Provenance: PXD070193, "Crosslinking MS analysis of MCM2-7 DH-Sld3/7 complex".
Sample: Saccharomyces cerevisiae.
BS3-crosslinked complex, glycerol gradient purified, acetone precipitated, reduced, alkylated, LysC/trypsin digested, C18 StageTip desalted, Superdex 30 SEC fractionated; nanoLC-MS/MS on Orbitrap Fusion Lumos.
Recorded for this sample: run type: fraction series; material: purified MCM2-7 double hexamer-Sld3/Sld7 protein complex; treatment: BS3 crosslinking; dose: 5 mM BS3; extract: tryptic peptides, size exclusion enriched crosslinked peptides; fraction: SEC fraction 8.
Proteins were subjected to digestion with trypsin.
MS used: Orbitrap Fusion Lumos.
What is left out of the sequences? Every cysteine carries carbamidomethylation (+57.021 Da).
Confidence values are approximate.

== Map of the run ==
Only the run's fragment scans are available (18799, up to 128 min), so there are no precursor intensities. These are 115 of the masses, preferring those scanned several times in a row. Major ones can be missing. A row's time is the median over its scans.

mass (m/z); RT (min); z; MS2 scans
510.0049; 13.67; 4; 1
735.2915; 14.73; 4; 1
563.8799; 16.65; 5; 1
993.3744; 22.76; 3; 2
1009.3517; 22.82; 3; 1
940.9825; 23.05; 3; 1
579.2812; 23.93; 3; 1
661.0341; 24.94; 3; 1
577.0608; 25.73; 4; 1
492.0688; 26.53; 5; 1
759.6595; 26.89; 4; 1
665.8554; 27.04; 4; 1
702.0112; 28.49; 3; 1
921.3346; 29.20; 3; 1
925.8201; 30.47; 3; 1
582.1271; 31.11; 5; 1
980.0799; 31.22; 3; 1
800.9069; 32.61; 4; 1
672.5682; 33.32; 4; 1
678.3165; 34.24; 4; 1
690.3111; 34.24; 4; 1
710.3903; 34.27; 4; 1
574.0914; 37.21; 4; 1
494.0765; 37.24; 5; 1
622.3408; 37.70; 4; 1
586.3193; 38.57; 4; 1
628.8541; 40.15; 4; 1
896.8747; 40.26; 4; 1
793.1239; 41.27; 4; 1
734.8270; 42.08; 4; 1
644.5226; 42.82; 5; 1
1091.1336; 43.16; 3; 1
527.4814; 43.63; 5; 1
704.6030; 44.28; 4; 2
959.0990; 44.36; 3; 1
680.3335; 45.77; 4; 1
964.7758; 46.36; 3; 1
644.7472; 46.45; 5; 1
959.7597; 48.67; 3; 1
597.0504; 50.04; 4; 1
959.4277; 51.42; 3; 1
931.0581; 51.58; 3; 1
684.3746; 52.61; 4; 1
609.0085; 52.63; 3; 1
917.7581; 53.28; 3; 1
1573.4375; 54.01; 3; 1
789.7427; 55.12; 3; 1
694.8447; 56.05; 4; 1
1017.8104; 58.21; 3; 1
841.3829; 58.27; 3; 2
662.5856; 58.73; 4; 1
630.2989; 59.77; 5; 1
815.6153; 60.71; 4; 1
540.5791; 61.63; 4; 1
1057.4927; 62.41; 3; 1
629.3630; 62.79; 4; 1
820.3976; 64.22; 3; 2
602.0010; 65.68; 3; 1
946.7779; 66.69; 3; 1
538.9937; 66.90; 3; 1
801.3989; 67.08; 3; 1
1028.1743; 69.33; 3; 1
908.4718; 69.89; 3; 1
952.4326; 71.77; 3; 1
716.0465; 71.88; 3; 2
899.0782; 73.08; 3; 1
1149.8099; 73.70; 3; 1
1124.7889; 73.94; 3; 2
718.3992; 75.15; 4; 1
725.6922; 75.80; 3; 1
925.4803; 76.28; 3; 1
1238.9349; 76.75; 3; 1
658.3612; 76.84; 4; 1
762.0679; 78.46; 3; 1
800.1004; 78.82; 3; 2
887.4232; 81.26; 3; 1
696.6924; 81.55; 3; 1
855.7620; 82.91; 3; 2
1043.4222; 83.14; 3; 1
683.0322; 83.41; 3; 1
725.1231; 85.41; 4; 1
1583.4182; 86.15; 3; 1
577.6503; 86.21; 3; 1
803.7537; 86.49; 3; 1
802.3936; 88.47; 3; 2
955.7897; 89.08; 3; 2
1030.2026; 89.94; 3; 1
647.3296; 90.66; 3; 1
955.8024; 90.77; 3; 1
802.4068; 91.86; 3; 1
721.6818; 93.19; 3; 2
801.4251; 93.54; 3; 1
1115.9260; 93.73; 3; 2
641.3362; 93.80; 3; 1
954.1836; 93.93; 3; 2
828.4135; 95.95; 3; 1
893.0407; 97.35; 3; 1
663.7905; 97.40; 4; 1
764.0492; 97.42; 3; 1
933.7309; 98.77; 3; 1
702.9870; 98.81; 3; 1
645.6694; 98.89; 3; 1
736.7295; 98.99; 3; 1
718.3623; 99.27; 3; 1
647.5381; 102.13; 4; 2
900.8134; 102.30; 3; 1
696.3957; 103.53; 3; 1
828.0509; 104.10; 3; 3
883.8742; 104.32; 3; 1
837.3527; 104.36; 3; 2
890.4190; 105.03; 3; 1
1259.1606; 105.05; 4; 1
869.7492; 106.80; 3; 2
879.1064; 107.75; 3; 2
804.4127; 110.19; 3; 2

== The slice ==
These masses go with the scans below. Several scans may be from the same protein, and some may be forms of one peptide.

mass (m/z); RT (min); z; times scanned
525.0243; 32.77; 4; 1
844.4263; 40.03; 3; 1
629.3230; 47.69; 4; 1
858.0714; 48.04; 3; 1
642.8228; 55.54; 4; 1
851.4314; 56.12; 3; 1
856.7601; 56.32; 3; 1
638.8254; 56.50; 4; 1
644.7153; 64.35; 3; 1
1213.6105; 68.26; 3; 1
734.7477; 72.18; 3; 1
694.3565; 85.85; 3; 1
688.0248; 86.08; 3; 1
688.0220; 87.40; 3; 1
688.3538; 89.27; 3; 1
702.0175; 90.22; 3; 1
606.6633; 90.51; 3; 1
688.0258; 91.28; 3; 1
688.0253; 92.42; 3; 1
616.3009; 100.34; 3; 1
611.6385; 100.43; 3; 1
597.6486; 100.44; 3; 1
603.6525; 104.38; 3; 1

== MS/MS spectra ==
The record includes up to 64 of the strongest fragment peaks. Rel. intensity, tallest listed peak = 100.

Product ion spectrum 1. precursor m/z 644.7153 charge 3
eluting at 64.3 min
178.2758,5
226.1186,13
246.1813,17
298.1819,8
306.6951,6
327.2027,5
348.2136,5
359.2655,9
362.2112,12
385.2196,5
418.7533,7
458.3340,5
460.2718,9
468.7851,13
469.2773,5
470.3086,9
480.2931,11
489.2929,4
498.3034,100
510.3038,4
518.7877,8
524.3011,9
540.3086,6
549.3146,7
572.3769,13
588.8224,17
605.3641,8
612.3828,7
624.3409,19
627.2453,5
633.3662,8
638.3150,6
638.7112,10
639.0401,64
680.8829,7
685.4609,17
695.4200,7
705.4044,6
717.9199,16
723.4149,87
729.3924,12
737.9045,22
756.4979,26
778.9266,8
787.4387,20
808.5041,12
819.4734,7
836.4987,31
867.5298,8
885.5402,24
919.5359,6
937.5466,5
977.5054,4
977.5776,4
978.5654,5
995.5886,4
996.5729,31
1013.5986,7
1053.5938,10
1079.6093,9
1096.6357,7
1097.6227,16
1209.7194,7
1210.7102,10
Annotation: y2 (246.18); y3 (359.27); y4 (458.33); y5 (572.38); y6 (685.46); y7 (756.50); y8 (885.54); y9 (1013.60); y10 (1096.64); y11 (1209.72); y11++ (605.36); y13++ (717.92); b3 (385.22); b4 (498.30); b5++ (298.18); b6 (723.41); b6++ (362.21); b7 (836.50); b7++ (418.75); b8 (919.54); b8++ (460.27); b9++ (524.30); b10++ (588.82); b11++ (624.34); b12++ (680.88); b13++ (737.90); b14++ (787.44); y8-H2O (867.53); y9-H2O (995.59); y9-NH3 (996.57); y10-NH3 (1079.61); y10-NH3++ (540.31); b4-H2O (480.29); b6-H2O (705.40); b7-NH3 (819.47); b13-NH3++ (729.39); b14-NH3++ (778.93); a4 (470.31); a6 (695.42); a7 (808.50); parent-H2O+++ (638.71); parent-NH3+++ (639.04); int. PQ (226.12); int. INV (327.20)
Leading candidate: ERVIPQLT(-h2o)QEAINVIVK (more likely than not, 75%)

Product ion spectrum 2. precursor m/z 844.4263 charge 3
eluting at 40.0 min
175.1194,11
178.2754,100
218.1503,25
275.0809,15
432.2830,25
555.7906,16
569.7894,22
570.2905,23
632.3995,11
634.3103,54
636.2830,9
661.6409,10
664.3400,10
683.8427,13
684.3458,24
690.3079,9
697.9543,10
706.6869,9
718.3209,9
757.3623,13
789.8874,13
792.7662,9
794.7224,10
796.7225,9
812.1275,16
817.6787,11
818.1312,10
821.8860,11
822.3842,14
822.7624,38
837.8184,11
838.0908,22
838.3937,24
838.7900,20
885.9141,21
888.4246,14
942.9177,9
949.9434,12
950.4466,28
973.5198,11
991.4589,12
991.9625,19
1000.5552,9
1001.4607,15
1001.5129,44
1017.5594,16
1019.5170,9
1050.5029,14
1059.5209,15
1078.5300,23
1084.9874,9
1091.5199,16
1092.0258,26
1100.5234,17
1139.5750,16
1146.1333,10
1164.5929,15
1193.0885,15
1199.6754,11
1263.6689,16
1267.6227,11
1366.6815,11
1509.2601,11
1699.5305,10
Annotation: y2 (218.15); y4 (432.28); y6 (632.40); y9 (1017.56); y10 (1164.59); y11 (1263.67); b6 (718.32); b8 (888.42); b9 (1001.51); b10++ (569.79); b11 (1267.62); b11++ (634.31); b12 (1366.68); b12++ (683.84); b13++ (757.36); b14++ (821.89); b15++ (885.91); b16++ (949.94); b19++ (1100.52); b17-H2O++ (991.46); b17-NH3++ (991.96); b19-H2O++ (1091.52); a9 (973.52); parent-CH4SO+++ (822.76); parent-H2O+++ (838.09); b10++ 13C (570.29); b12++ 13C (684.35); b14++ 13C (822.38); b16++ 13C (950.45); b19-H2O++ 13C (1092.03)
Leading candidate: MTDVDRVAIHEVM(ox)EQQTVTIAK via the M+1 peak (almost certain, 99%)

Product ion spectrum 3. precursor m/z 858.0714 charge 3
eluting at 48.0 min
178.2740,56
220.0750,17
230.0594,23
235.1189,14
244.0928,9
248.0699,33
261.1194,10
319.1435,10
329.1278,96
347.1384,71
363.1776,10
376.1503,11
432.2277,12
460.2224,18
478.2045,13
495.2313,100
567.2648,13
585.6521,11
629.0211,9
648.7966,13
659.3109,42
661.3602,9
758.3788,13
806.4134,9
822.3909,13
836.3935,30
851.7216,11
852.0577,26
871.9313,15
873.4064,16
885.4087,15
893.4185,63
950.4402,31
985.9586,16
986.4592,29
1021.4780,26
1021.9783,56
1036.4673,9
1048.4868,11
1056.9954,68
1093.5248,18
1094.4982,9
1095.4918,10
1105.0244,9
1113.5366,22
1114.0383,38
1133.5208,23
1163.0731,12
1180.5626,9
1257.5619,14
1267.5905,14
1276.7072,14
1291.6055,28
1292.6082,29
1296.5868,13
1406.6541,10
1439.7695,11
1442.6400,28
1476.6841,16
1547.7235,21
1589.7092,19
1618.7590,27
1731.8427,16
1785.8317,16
Annotation: y2 (261.12); y4 (495.23); y9 (1094.50); y10 (1257.56); y12 (1442.64); y13 (1589.71); y15 (1785.83); y15++ (893.42); y16++ (950.44); y17++ (985.96); y18++ (1021.48); y19++ (1057.00); y20++ (1113.54); y21++ (1163.07); b2 (248.07); b3 (347.14); b4 (460.22); y2-NH3 (244.09); y4-NH3 (478.20); y19-NH3++ (1048.49); y20-NH3++ (1105.02); b2-H2O (230.06); b3-H2O (329.13); a2 (220.08); a3 (319.14); a4 (432.23); int. PH (235.12); int. PHQ (363.18); y17++ 13C (986.46); y18++ 13C (1021.98); y9 13C (1095.49); y20++ 13C (1114.04)
Leading candidate: CSVIAAANPVFGQYDVNRDPHQN (almost certain, 99%)

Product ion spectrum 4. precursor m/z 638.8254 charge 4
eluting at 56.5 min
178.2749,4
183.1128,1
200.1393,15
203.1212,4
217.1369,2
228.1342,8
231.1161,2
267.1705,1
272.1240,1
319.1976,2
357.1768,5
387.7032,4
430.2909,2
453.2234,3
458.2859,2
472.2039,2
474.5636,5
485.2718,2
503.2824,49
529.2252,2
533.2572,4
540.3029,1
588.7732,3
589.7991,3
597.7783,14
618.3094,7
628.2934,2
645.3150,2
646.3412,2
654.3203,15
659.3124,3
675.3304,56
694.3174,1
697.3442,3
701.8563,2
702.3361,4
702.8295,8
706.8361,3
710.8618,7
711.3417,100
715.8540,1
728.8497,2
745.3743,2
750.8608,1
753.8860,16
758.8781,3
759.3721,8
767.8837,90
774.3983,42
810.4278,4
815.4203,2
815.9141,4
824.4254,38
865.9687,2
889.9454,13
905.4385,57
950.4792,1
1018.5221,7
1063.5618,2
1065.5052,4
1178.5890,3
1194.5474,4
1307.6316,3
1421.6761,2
Annotation: y3 (319.20); y5 (503.28); y6 (618.31); y7 (675.33); y8 (774.40); y8++ (387.70); y9 (905.44); y9++ (453.22); y10 (1018.52); y18+++ (646.34); b2 (228.13); b3 (357.18); b4 (472.20); b5 (529.23); b11 (1194.55); b11++ (597.78); b12 (1307.63); b12++ (654.32); b13 (1421.68); b13++ (711.34); b13+++ (474.56); b14++ (767.88); b15++ (824.43); b16++ (889.95); b21+++ (745.37); y5-H2O (485.27); b11-H2O++ (588.77); b12-H2O++ (645.32); b13-H2O++ (702.34); b13-NH3++ (702.83); b14-H2O++ (758.88); b14-NH3++ (759.37); b15-H2O++ (815.42); b15-NH3++ (815.91); a2 (200.14); int. MV-CO (203.12); int. MV (231.12); int. VGD (272.12)
Leading candidate: NLEN(deam)GSHLRGDINILMVGDPSTAK (almost certain, 98%)

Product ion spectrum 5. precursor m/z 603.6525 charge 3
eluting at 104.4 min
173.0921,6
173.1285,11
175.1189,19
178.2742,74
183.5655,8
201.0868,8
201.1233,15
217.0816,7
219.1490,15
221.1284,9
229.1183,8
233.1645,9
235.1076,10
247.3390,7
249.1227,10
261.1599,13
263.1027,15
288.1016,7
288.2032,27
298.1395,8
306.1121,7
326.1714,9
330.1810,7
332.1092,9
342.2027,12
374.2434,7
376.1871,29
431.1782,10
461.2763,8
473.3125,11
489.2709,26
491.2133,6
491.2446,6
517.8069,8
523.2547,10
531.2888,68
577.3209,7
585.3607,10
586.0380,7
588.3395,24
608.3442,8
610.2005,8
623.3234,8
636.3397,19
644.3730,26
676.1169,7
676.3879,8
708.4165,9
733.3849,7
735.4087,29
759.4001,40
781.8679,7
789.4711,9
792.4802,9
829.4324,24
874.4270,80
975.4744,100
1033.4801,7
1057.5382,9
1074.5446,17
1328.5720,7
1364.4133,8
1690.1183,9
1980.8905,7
Annotation: y1 (175.12); y2 (288.20); y4 (531.29); y5 (644.37); y6 (759.40); y7 (874.43); y8 (975.47); y9 (1074.54); b2 (263.10); b3 (376.19); b4 (489.27); b5 (636.34); b6 (735.41); a2 (235.11); a4 (461.28); a5 (608.34); int. VT-CO (173.13); int. VT (201.12); int. TD (217.08); int. DL (229.12); int. LF-CO (233.16); int. LF (261.16); int. TDD (332.11); int. DLL (342.20); int. LLF (374.24); int. VTDD (431.18); int. LLFV (473.31)
Leading candidate: FDLLFVVTDDINEIR (almost certain, 99%)

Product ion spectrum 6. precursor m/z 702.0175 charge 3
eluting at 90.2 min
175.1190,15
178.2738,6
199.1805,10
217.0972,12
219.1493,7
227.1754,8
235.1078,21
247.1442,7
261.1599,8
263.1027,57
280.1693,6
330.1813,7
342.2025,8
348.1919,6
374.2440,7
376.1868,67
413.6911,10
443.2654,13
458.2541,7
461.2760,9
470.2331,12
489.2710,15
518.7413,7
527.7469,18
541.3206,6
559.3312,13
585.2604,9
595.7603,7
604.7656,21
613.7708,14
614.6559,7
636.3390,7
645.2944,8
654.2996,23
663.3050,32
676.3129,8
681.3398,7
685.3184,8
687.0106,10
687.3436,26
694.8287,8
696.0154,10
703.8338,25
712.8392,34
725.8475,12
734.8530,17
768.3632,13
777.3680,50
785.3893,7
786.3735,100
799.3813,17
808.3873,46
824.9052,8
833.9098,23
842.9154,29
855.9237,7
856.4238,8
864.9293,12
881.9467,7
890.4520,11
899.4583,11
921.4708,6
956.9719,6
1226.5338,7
Compared with scan 5, the neutral mass is about 295.10 Da heavier. Shared peaks include that scan's b2, b3, b4, b5 and y1.
Annotation: y1 (175.12); y4 (559.33); y4++ (280.17); y7++ (458.25); y8++ (527.75); y9++ (585.26); y11++ (685.32); y12++ (734.85); y13++ (808.39); y14++ (864.93); y15++ (921.47); b2 (263.10); b3 (376.19); b4 (489.27); b5 (636.34); y4-H2O (541.32); y6-NH3 (785.39); y8-H2O++ (518.74); y11-H2O++ (676.31); y12-H2O++ (725.85); y13-H2O++ (799.38); y14-H2O++ (855.92); y14-NH3++ (856.42); a2 (235.11); a3 (348.19); a4 (461.28); parent-H2O+++ (696.02); int. LL-CO (199.18); int. FV-CO (219.15); int. LL (227.18); int. FV (247.14); int. LF (261.16); int. DLL (342.20); int. LLF (374.24)
Leading candidate: FDLLFVVTDDINEIRDR + an aluminium ion in place of three protons (+23.958 Da) (site open) (highly likely, 90%)

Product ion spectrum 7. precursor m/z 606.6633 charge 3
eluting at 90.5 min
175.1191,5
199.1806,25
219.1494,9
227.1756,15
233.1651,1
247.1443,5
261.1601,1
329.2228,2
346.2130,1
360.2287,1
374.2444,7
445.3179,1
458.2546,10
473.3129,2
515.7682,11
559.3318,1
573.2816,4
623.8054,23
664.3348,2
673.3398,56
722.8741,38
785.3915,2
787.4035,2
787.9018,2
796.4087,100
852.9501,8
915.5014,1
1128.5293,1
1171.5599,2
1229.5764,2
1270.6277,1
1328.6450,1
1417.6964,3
Against scan 6, the neutral mass is about 286.06 Da lighter. Shared peaks include that scan's y1, y4 and y7++.
Annotation: y1 (175.12); y4 (559.33); y7 (915.50); y7++ (458.25); y8++ (515.77); y9++ (573.28); y10++ (623.81); y11++ (673.34); y12++ (722.87); y13++ (796.41); y14++ (852.95); b2 (227.18); b3 (374.24); b4 (473.31); y6-NH3 (785.39); y9-NH3 (1128.53); y10-NH3 (1229.58); y11-NH3 (1328.65); y11-H2O++ (664.33); y13-H2O++ (787.40); y13-NH3++ (787.90); a2 (199.18); a4 (445.32); int. FV-CO (219.15); int. LF-CO (233.17); int. FV (247.14); int. LF (261.16); int. FVV (346.21); int. LFV (360.23)
Leading candidate: LLFVVTDDINEIRDR (almost certain, 99%)

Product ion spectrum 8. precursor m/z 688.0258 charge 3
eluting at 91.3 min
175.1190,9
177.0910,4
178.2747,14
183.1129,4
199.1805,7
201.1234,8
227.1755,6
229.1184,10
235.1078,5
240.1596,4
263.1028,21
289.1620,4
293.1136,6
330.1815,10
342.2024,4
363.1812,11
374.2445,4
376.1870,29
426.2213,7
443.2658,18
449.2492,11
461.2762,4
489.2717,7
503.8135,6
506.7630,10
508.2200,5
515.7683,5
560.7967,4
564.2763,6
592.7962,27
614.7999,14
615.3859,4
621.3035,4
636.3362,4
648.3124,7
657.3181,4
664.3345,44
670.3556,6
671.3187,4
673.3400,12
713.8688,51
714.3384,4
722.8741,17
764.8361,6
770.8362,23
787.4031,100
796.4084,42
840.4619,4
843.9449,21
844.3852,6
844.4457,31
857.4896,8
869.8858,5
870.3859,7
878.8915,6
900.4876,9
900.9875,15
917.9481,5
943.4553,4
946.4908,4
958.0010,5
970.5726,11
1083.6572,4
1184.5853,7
Annotation: no assignments
Leading candidate: unknown

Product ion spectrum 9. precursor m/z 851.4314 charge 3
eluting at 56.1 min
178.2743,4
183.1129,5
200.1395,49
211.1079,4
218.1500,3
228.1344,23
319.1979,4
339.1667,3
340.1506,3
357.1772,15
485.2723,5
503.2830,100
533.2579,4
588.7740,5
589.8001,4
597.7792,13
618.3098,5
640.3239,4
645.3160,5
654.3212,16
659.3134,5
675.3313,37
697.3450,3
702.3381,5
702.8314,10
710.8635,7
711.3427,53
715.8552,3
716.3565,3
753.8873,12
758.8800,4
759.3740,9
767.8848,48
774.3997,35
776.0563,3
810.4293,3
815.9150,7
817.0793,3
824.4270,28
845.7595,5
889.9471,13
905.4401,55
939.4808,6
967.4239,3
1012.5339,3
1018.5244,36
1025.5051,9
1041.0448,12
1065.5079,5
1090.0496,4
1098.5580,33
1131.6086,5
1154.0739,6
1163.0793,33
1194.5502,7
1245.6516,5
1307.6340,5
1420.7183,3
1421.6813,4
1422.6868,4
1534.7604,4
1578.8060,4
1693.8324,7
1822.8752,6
Same neutral mass as scan 4, in a different charge state and at about the same time. Shared peaks include scan 4's b16++, y3, y5, y6, y7, y8, y9 and y10.
Annotation: y2 (218.15); y3 (319.20); y5 (503.28); y6 (618.31); y7 (675.33); y8 (774.40); y9 (905.44); y10 (1018.52); y11 (1131.61); y12 (1245.65); y19++ (1012.53); y20++ (1041.04); y21++ (1098.56); y22++ (1163.08); b2 (228.13); b3 (357.18); b11 (1194.55); b11++ (597.78); b12 (1307.63); b12++ (654.32); b13 (1421.68); b13++ (711.34); b14 (1534.76); b14++ (767.88); b15++ (824.43); b16++ (889.95); b17++ (939.48); b19++ (1025.51); y5-H2O (485.27); y21-NH3++ (1090.05); y22-H2O++ (1154.07); b2-NH3 (211.11); b3-H2O (339.17); b3-NH3 (340.15); b11-H2O++ (588.77); b12-H2O++ (645.32); b13-H2O++ (702.34); b13-NH3++ (702.83); b14-H2O++ (758.88); b14-NH3++ (759.37); b15-NH3++ (815.92); a2 (200.14); parent-NH3+++ (845.76); b13 13C (1422.69)
Leading candidate: NLEN(deam)GSHLRGDINILMVGDPSTAK (almost certain, 99%)

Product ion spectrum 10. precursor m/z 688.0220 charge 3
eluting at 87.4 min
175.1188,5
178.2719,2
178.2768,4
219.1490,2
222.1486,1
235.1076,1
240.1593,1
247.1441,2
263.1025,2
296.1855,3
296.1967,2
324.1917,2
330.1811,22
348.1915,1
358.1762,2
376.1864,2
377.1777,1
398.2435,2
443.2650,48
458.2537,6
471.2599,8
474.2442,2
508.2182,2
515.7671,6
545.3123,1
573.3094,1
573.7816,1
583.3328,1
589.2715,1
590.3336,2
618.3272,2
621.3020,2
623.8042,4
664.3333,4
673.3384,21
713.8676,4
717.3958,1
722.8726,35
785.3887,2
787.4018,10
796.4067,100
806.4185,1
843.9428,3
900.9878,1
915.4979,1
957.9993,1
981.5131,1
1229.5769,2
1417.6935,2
Annotation: no assignments
Leading candidate: no peptide assigned

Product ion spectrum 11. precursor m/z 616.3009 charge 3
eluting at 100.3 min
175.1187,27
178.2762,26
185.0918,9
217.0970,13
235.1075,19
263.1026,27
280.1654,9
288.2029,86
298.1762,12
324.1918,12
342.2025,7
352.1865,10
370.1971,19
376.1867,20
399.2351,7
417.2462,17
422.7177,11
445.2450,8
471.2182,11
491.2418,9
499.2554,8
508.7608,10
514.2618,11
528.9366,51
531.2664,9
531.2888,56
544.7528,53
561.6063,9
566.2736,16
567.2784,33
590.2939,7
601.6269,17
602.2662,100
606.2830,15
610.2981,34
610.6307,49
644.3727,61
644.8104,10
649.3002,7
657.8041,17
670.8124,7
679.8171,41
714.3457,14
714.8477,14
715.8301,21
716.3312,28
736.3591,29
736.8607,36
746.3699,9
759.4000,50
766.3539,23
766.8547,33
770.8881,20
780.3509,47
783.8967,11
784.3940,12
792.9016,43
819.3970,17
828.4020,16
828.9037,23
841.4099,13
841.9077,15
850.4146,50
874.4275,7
Against scan 5, this peptide measures about 37.95 Da heavier. The peaks in common include that scan's b2, b3, y1, y2, y4, y5 and y6.
Annotation: y1 (175.12); y2 (288.20); y3 (417.25); y4 (531.29); y5 (644.37); y6 (759.40); y10++ (606.28); y11++ (679.82); y12++ (736.36); y12+++ (491.24); y13++ (792.90); y13+++ (528.94); y14++ (850.41); y14+++ (567.28); b2 (263.10); b3 (376.19); y3-H2O (399.24); y4-NH3 (514.26); y11-H2O++ (670.81); y13-H2O++ (783.90); y13-NH3++ (784.39); y14-H2O++ (841.41); y14-NH3++ (841.91); a2 (235.11); parent-H2O+++ (610.30); parent-NH3+++ (610.63); int. DLL (342.20); y12++ 13C (736.86)
Leading candidate: FDLLFVVTDDINEIR + a calcium ion in place of two protons (+37.947 Da) (site open) (highly likely, 90%)

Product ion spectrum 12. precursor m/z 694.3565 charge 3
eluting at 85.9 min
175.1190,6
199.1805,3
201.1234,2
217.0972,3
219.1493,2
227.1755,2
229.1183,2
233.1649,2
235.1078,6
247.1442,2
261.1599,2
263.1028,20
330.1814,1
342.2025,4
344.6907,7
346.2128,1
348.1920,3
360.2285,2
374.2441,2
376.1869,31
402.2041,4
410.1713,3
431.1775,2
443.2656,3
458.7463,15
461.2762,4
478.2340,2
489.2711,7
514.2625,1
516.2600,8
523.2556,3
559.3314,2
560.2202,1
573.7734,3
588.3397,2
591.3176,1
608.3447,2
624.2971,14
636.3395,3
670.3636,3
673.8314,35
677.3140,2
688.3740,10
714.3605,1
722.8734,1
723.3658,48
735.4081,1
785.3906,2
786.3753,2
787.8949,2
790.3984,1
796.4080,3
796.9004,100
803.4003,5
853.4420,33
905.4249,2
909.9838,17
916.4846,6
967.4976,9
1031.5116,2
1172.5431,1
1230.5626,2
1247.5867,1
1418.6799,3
Relative to scan 6, the neutral mass is about 22.98 Da lighter. Shared peaks include scan 6's b2, b3, b4, b5, y1 and y4. Shifted by that mass, divided by the ion's charge: scan 6's y8++ to 516.26, y9++ to 573.77, y11++ to 673.83, y12++ to 723.37, y13++ to 796.90.
Annotation: y1 (175.12); y4 (559.33); y5 (688.37); y5++ (344.69); y6 (803.40); y6++ (402.20); y7 (916.48); y7++ (458.75); y8 (1031.51); y8++ (516.26); y9++ (573.77); y10 (1247.59); y10++ (624.30); y11++ (673.83); y12++ (723.37); y13++ (796.90); y14++ (853.44); y15++ (909.98); y16++ (967.50); b2 (263.10); b3 (376.19); b4 (489.27); b5 (636.34); b6 (735.41); y5-H2O (670.36); y6-H2O (785.39); y6-NH3 (786.38); y10-NH3 (1230.56); y12-H2O++ (714.36); y13-H2O++ (787.89); a2 (235.11); a3 (348.19); a4 (461.28); a5 (608.34); int. LL-CO (199.18); int. VT (201.12); int. FV-CO (219.15); int. LL (227.18); int. DL (229.12); int. LF-CO (233.16); int. FV (247.14); int. LF (261.16); int. DLL (342.20); int. FVV (346.21); int. LFV (360.23); int. LLF (374.24); int. VTDD (431.18); int. N(deam)EIR (514.26)
Leading candidate: FDLLFVVTDDIN(deam)EIRDR (almost certain, 99%)

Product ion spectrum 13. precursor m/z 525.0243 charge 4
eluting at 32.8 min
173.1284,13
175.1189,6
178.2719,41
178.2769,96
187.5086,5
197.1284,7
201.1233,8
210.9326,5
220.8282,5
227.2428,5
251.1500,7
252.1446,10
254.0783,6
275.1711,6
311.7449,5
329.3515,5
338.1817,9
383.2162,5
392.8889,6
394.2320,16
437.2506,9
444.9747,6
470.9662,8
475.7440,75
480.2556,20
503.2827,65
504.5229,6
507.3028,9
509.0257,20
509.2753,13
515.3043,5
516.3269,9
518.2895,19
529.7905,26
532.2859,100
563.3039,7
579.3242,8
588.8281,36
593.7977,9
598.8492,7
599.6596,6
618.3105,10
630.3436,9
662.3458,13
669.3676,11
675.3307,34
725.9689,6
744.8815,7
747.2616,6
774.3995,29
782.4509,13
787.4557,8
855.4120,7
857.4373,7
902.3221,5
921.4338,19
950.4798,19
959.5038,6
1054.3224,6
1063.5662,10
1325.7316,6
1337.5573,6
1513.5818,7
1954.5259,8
Against scan 9, this peptide measures about 455.20 Da lighter. Shared peaks include that scan's y5, y6, y7 and y8. Shifted by that mass, divided by the ion's charge: that scan's b16++ to 662.35 (b12++ here).
Annotation: y5 (503.28); y5++ (252.14); y6 (618.31); y7 (675.33); y8 (774.40); y9 (921.43); b9 (950.48); b9++ (475.74); b10 (1063.57); b10++ (532.29); b11++ (588.83); b11+++ (392.89); b12++ (662.35); y2-NH3 (201.12); y9-CH4SO (857.44); parent-CH4SO++++ (509.03); int. HL (251.15); int. SHL (338.18); parent-CH4SO++++ 13C (509.28)
Leading candidate: GSHLRGDINILM(ox)VGDPSTAK (highly likely, 90%)

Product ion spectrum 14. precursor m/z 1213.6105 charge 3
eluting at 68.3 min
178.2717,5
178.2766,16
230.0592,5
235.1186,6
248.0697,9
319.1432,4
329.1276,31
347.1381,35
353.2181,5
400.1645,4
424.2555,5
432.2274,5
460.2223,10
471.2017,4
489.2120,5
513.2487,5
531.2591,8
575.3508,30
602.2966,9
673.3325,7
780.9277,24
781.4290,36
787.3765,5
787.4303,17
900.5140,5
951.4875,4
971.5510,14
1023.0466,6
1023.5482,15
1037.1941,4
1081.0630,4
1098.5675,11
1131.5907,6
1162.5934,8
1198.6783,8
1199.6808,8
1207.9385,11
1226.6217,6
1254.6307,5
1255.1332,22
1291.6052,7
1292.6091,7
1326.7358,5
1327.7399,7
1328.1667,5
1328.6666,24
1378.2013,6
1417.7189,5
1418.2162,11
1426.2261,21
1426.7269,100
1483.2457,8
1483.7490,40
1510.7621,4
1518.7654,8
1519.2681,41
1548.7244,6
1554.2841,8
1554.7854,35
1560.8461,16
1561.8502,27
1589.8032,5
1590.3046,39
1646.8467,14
Against scan 3, this peptide measures about 1066.62 Da heavier. Recurring here: scan 3's b2, b3 and b4. Shifted by that mass, divided by the ion's charge: that scan's y15++ to 1426.73 (y25++ here), y16++ to 1483.75 (y26++ here), y17++ to 1519.27 (y27++ here), y18++ to 1554.79 (y28++ here), y19++ to 1590.30 (y29++ here).
Annotation: y5 (575.35); y7 (787.43); y8 (900.51); y9 (971.55); y11 (1198.68); y12 (1326.74); y14 (1560.85); y14++ (780.93); y18++ (1023.55); y19++ (1081.06); y20++ (1162.59); y21++ (1226.62); y22++ (1255.13); y23++ (1328.67); y24++ (1378.20); y25++ (1426.73); y26++ (1483.75); y27++ (1519.27); y28++ (1554.79); y29++ (1590.30); y30++ (1646.85); b2 (248.07); b3 (347.14); b4 (460.22); b5 (531.26); b6 (602.30); b7 (673.33); b8 (787.38); y25-H2O++ (1417.72); y25-NH3++ (1418.22); y27-NH3++ (1510.76); b2-H2O (230.06); b3-H2O (329.13); b5-H2O (513.25); a3 (319.14); a4 (432.23); parent-NH3+++ (1207.94); int. PH (235.12); y14++ 13C (781.43); y11 13C (1199.68); y12 13C (1327.74); y14 13C (1561.85)
Leading candidate: CSVIAAANPVFGQYDVN(deam)RDPHQNIALPDSLLSR (more likely than not, 75%); alternatively CSVIAAANPVFGQ(deam)YDVNRDPHQNIALPDSLLSR (less likely, 10%); alternatively CSVIAAANPVFGQYDVNRDPHQNIALPDSLLSR via the M+1 peak (less likely, 5%)

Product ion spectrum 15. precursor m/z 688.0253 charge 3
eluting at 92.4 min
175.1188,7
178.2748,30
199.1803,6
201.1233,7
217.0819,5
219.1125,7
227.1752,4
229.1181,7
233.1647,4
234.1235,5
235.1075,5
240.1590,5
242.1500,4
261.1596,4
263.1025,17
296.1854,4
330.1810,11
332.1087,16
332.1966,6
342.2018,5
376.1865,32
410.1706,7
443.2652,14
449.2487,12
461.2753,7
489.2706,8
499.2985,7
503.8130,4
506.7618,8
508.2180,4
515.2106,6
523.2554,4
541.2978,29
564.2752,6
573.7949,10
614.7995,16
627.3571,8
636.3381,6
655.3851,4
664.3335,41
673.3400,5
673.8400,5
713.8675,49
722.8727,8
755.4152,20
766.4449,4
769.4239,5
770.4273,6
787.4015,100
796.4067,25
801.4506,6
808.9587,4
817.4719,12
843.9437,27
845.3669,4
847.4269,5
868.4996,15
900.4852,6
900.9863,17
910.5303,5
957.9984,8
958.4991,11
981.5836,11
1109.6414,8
Annotation: y1 (175.12); y7++ (449.25); y8++ (506.76); y9++ (564.28); y10++ (614.80); y11++ (664.33); y12++ (713.87); y13++ (787.40); y14++ (843.94); y15++ (900.49); y16++ (958.00); b2 (263.10); b3 (376.19); b4 (489.27); b5 (636.34); a2 (235.11); a4 (461.28); int. LL-CO (199.18); int. VT (201.12); int. TD (217.08); int. LL (227.18); int. DL (229.12); int. LF-CO (233.16); int. LF (261.16); int. TDD (332.11); int. DLL (342.20); y16++ 13C (958.50)
Leading candidate: FDLLFVVTDDINEIRD(-h2o)R (about even, 50%); alternatively FDLLFVVTDDINE(-h2o)IRDR (less likely, 30%); alternatively FDLLFVVTDD(-h2o)INEIRDR (less likely, 5%)
Positional isomers that this scan does not fully resolve.

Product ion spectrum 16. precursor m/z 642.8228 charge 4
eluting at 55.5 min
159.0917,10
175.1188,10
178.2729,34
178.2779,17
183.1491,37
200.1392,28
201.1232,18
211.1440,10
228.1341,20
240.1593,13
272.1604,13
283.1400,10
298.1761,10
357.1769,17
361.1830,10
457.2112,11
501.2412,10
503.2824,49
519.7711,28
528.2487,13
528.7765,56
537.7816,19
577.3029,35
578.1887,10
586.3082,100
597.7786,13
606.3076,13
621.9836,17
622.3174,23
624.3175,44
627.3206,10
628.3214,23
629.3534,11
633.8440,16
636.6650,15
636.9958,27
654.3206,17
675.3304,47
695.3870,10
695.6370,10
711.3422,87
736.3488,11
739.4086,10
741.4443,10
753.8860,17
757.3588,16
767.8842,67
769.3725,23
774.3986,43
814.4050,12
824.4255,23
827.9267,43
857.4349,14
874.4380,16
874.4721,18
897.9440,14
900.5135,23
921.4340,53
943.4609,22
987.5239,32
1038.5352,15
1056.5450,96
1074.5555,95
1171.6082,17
Annotation: y5 (503.28); y7 (675.33); y8 (774.40); y9 (921.43); b2 (228.13); b3 (357.18); b11++ (597.78); b12++ (654.32); b13++ (711.34); b14++ (767.88); b15++ (824.43); b16++ (897.94); y2-NH3 (201.12); y9-CH4SO (857.43); y12-H2O++ (622.32); a2 (200.14)
Leading candidate: NLEN(deam)GSHLRGDINILM(ox)VGDPSTAK (about even, 40%)

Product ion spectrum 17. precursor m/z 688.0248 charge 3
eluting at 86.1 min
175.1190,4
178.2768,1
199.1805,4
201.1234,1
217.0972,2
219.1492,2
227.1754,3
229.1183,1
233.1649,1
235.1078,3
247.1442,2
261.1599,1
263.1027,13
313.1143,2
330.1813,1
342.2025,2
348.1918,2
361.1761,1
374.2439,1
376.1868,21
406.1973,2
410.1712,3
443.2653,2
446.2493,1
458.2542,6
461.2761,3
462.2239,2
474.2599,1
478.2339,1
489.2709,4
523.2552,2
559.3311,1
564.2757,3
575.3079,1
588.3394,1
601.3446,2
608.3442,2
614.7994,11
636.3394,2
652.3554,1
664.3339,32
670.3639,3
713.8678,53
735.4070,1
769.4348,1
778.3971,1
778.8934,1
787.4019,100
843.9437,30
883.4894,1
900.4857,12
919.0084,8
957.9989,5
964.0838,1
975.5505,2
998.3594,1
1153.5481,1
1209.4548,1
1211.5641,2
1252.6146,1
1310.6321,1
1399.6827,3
Annotation: y1 (175.12); y3 (446.25); y4 (559.33); y7++ (458.25); y9++ (564.28); y10++ (614.80); y11++ (664.33); y12++ (713.87); y13++ (787.40); y14++ (843.94); y15++ (900.49); y16++ (958.00); b2 (263.10); b3 (376.19); b4 (489.27); b5 (636.34); b6 (735.41); y5-H2O (670.36); y10-NH3 (1211.56); y11-NH3 (1310.63); y13-H2O++ (778.40); y13-NH3++ (778.89); a2 (235.11); a3 (348.19); a4 (461.28); a5 (608.34); int. LL-CO (199.18); int. VT (201.12); int. FV-CO (219.15); int. LL (227.18); int. DL (229.12); int. LF-CO (233.16); int. FV (247.14); int. LF (261.16); int. DLL (342.20); int. LLF (374.24)
Leading candidate: FDLLFVVTD(-h2o)DINEIRDR (about even, 40%); alternatively FDLLFVVTDD(-h2o)INEIRDR (about even, 40%); alternatively FDLLFVVTDDINE(-h2o)IRDR (less likely, 5%)
Positional isomers that this scan does not fully resolve.

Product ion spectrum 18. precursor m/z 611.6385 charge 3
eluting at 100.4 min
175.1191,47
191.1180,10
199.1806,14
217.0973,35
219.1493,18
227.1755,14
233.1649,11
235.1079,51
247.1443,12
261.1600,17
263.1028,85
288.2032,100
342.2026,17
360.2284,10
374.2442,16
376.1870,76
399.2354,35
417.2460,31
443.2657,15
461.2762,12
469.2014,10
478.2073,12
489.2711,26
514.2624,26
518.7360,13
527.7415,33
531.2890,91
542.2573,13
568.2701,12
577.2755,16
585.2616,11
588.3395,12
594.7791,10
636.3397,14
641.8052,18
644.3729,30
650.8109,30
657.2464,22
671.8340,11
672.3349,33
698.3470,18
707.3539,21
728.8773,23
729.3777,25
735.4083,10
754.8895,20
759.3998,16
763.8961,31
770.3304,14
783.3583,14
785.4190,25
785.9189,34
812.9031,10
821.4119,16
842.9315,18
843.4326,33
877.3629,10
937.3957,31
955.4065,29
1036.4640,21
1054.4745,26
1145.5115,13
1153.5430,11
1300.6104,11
Against scan 5, this peptide measures about 23.96 Da heavier. The peaks in common include that scan's b4, b5, b6, y1, y2, y4, y5 and y6.
Annotation: y1 (175.12); y2 (288.20); y3 (417.25); y4 (531.29); y5 (644.37); y6 (759.40); b2 (263.10); b3 (376.19); b4 (489.27); b5 (636.34); b6 (735.41); y3-H2O (399.24); y4-NH3 (514.26); a2 (235.11); a4 (461.28); int. LL-CO (199.18); int. FV-CO (219.15); int. LL (227.18); int. LF-CO (233.16); int. FV (247.14); int. LF (261.16); int. DLL (342.20); int. LFV (360.23); int. LLF (374.24)
Leading candidate: FDLLFVVTDDINEIR plus an aluminium ion in place of three protons (+23.958 Da), site not determined (highly likely, 90%)

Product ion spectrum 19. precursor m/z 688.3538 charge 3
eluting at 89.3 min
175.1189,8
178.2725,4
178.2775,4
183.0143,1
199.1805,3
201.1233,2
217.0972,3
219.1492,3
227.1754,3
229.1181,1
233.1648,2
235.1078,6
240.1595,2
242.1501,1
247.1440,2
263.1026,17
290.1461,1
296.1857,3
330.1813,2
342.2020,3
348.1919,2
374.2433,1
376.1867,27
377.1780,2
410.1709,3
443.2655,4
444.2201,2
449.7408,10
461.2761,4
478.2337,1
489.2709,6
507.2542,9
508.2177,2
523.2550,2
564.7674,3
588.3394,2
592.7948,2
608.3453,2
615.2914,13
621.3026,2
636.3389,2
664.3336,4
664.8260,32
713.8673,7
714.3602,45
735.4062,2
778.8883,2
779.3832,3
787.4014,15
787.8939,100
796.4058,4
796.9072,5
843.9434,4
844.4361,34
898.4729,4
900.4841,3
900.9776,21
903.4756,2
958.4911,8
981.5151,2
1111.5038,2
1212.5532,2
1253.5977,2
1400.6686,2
Compared with scan 12, the neutral mass is about 18.01 Da lighter. Shared peaks include that scan's b2, b3, b4, b5, b6 and y1. Moved by the same mass, divided by the ion's charge: scan 12's y7 to 898.47, y7++ to 449.74, y8++ to 507.25, y9++ to 564.77, y10++ to 615.29.
Annotation: y1 (175.12); y2 (290.15); y7 (898.47); y7++ (449.74); y8++ (507.25); y9++ (564.77); y10++ (615.29); y11++ (664.83); y12++ (714.36); y13++ (787.89); y14++ (844.44); y15++ (900.98); y16++ (958.49); b2 (263.10); b3 (376.19); b4 (489.27); b5 (636.34); b6 (735.41); y9-NH3 (1111.50); y10-NH3 (1212.55); y13-H2O++ (778.89); y13-NH3++ (779.38); a2 (235.11); a3 (348.19); a4 (461.28); a5 (608.35); int. LL-CO (199.18); int. VT (201.12); int. FV-CO (219.15); int. LL (227.18); int. DL (229.12); int. FV (247.14); int. DLL (342.20); int. LLF (374.24)
Leading candidate: FDLLFVVTDDIN(-nh3)EIRDR (more likely than not, 70%)

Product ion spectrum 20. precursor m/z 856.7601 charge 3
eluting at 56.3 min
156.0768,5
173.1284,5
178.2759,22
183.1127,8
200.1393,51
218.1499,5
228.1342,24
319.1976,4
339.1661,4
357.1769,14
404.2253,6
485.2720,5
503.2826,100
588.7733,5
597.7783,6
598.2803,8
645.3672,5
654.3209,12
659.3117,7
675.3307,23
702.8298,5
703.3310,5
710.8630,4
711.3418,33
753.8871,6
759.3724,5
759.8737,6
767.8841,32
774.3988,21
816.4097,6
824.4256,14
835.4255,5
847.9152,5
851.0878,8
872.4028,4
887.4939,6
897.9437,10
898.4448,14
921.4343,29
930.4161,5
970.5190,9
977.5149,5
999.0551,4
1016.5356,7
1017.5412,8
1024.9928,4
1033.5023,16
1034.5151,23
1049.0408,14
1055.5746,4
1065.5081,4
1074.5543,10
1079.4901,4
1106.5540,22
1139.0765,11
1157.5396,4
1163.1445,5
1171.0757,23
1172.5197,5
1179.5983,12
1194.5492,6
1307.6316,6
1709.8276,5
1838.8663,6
Compared with scan 4, this peptide measures about 15.99 Da heavier. The peaks in common include that scan's b12++, b13++, b14++, b15++, y3, y5, y7 and y8. Shifted by that mass, divided by the ion's charge: that scan's b16++ to 897.94, y9 to 921.43, y10 to 1034.52.
Annotation: y2 (218.15); y3 (319.20); y5 (503.28); y7 (675.33); y8 (774.40); y9 (921.43); y10 (1034.52); y20++ (1049.04); y21++ (1106.55); y22++ (1171.08); b2 (228.13); b3 (357.18); b11 (1194.55); b11++ (597.78); b12 (1307.63); b12++ (654.32); b13++ (711.34); b14++ (767.88); b15++ (824.43); b16++ (897.94); b19++ (1033.50); y5-H2O (485.27); y10-CH4SO (970.52); y21-CH4SO++ (1074.55); y22-CH4SO++ (1139.08); b3-H2O (339.17); b11-H2O++ (588.77); b13-NH3++ (702.83); b14-NH3++ (759.37); b19-NH3++ (1024.99); a2 (200.14); parent-CH4SO+++ (835.43); parent-NH3+++ (851.09); b11++ 13C (598.28); b13-NH3++ 13C (703.33); b14-NH3++ 13C (759.87); b16++ 13C (898.44)
Leading candidate: NLEN(deam)GSHLRGDINILM(ox)VGDPSTAK (almost certain, 98%)

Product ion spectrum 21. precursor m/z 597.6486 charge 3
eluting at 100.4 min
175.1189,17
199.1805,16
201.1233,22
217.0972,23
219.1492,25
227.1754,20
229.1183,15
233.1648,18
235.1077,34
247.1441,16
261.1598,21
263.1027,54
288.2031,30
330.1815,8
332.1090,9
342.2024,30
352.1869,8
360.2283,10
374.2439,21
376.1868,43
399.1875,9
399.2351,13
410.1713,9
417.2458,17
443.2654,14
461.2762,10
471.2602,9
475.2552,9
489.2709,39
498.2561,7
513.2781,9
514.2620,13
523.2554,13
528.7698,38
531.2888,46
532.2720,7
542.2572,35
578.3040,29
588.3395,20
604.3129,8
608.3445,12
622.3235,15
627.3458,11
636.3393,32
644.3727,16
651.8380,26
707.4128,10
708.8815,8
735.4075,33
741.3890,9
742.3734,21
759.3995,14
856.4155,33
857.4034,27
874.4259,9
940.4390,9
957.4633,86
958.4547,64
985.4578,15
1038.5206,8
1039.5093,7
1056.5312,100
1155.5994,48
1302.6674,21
Compared with scan 5, the neutral mass is about 18.01 Da lighter. Recurring here: that scan's b5, b6, y1, y2, y4, y5, y6 and y7. Shifted by that mass: scan 5's y8 to 957.46, y9 to 1056.53.
Annotation: y1 (175.12); y2 (288.20); y3 (417.25); y4 (531.29); y5 (644.37); y6 (759.40); y7 (874.43); y8 (957.46); y9 (1056.53); y9++ (528.77); y10 (1155.60); y10++ (578.30); y11 (1302.67); y11++ (651.84); b2 (263.10); b3 (376.19); b4 (489.27); b5 (636.34); b6 (735.41); y3-H2O (399.24); y4-H2O (513.28); y4-NH3 (514.26); y5-NH3 (627.35); y6-H2O (741.39); y6-NH3 (742.37); y7-H2O (856.42); y7-NH3 (857.40); y8-NH3 (940.44); y9-H2O (1038.52); y9-NH3 (1039.51); b4-H2O (471.26); a2 (235.11); a4 (461.28); a5 (608.34); a6 (707.41); int. LL-CO (199.18); int. DL-CO (201.12); int. FV-CO (219.15); int. LL (227.18); int. DL (229.12); int. LF-CO (233.16); int. FV (247.14); int. LF (261.16); int. DLL (342.20); int. LFV (360.23); int. LLF (374.24)
Leading candidate: FDLLFVVT(-h2o)DDINEIR (more likely than not, 80%); alternatively FDLLFVVTD(-h2o)DINEIR (less likely, 10%)
Positional isomers that this scan does not fully resolve.

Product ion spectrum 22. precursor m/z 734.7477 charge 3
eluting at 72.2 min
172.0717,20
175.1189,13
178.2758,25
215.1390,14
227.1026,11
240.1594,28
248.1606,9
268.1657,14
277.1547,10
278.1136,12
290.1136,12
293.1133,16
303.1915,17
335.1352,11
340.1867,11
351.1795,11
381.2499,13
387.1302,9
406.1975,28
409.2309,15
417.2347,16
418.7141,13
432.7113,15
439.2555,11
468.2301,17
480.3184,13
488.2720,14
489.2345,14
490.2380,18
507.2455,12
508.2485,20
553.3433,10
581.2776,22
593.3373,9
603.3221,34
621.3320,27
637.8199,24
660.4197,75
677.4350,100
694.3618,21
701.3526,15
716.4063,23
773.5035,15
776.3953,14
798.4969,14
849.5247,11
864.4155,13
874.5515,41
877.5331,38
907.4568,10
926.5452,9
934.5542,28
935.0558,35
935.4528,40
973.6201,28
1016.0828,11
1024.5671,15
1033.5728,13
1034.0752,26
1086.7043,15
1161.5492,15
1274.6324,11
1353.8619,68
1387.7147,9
Annotation: y5 (660.42); y6 (773.50); y7 (874.55); y8 (973.62); y9 (1086.70); y11 (1353.86); y11++ (677.44); y13++ (798.50); y15++ (877.53); y16++ (934.55); y17++ (1016.08); b2 (172.07); b3 (335.14); int. EIP (340.19); int. IPK(ac) (381.25); int. PK(ac)LV (480.32); y16++ 13C (935.06)
Leading candidate: GNYNGTEIPK(ac)LVTIPFLRK (highly likely, 90%)

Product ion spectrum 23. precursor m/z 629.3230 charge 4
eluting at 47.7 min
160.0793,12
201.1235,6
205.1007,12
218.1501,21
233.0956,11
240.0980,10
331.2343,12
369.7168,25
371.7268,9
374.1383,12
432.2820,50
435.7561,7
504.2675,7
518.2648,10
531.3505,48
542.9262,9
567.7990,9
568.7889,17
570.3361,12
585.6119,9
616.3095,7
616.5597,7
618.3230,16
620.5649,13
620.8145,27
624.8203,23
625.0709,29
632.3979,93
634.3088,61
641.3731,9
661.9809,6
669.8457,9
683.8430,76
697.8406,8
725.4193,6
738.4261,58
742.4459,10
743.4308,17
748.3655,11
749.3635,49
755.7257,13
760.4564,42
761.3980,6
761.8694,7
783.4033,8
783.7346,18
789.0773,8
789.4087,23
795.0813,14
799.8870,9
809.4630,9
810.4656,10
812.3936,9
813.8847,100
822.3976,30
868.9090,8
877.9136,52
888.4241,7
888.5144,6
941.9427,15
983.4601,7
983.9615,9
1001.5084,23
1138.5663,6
Annotation: y2 (218.15); y3 (331.23); y4 (432.28); y5 (531.35); y6 (632.40); y7 (760.46); y8 (888.51); y20+++ (761.40); y21+++ (795.08); b2 (233.10); b8 (888.42); b9 (1001.51); b10 (1138.57); b11++ (634.31); b12++ (683.84); b13++ (749.36); b14++ (813.88); b14+++ (542.93); b15++ (877.91); b15+++ (585.61); b16++ (941.94); b17+++ (661.98); y2-NH3 (201.12); y7-H2O (742.45); y7-NH3 (743.43); y7-H2O++ (371.73); y8-H2O++ (435.76); b15-H2O++ (868.91); b17-H2O++ (983.46); b17-NH3++ (983.96); a2 (205.10); parent-H2O++++ (624.82); parent-NH3++++ (625.07)
Leading candidate: MTDVDRVAIHEVMEQQTVTIAK (almost certain, 99%)

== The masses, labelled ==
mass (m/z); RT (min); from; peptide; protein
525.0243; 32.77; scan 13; GSHLRGDINILM(ox)VGDPSTAK; MCM3
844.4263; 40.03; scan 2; MTDVDRVAIHEVM(ox)EQQTVTIAK via the M+1 peak; MCM3
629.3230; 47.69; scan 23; MTDVDRVAIHEVMEQQTVTIAK; MCM3
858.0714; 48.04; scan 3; CSVIAAANPVFGQYDVNRDPHQN; MCM3
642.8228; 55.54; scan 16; NLEN(deam)GSHLRGDINILM(ox)VGDPSTAK (only a guess); MCM3, if the peptide is right
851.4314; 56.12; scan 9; NLEN(deam)GSHLRGDINILMVGDPSTAK; MCM3
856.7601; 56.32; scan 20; NLEN(deam)GSHLRGDINILM(ox)VGDPSTAK; MCM3
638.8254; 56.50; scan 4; NLEN(deam)GSHLRGDINILMVGDPSTAK; MCM3
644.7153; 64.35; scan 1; ERVIPQLT(-h2o)QEAINVIVK (uncertain); MCM3, if the peptide is right
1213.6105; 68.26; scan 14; CSVIAAANPVFGQYDVN(deam)RDPHQNIALPDSLLSR (modification uncertain); MCM3
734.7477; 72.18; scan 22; GNYNGTEIPK(ac)LVTIPFLRK; MCM3
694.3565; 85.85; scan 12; FDLLFVVTDDIN(deam)EIRDR; MCM3
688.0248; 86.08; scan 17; FDLLFVVTD(-h2o)DINEIRDR (site uncertain); MCM3
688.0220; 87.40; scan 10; not assigned; -
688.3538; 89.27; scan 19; FDLLFVVTDDIN(-nh3)EIRDR (uncertain); MCM3, if the peptide is right
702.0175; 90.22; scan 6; FDLLFVVTDDINEIRDR, carrying an aluminium ion in place of three protons (+23.958 Da) at an undetermined site; MCM3
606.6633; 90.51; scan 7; LLFVVTDDINEIRDR; MCM3
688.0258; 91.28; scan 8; not assigned; -
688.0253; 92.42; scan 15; FDLLFVVTDDINEIRD(-h2o)R (site uncertain); MCM3
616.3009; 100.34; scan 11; FDLLFVVTDDINEIR and a calcium ion in place of two protons (+37.947 Da), position not fixed by the fragments; MCM3
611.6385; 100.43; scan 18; FDLLFVVTDDINEIR, carrying an aluminium ion in place of three protons (+23.958 Da) at an undetermined site; MCM3
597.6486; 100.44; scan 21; FDLLFVVT(-h2o)DDINEIR (site uncertain); MCM3
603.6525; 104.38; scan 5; FDLLFVVTDDINEIR; MCM3

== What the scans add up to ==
- Scans 2, 3, 4, 5, 6, 7, 9, 11, 12, 13, 14, 15, 17, 18, 20, 21, 22 and 23: 9 peptides of DNA replication licensing factor MCM3 (MCM3, P24279). These scans cover residues 392-415, 478-499, 510-559 and 640-658 of its 971 residues. Scans 1, 16 and 19 may belong here too.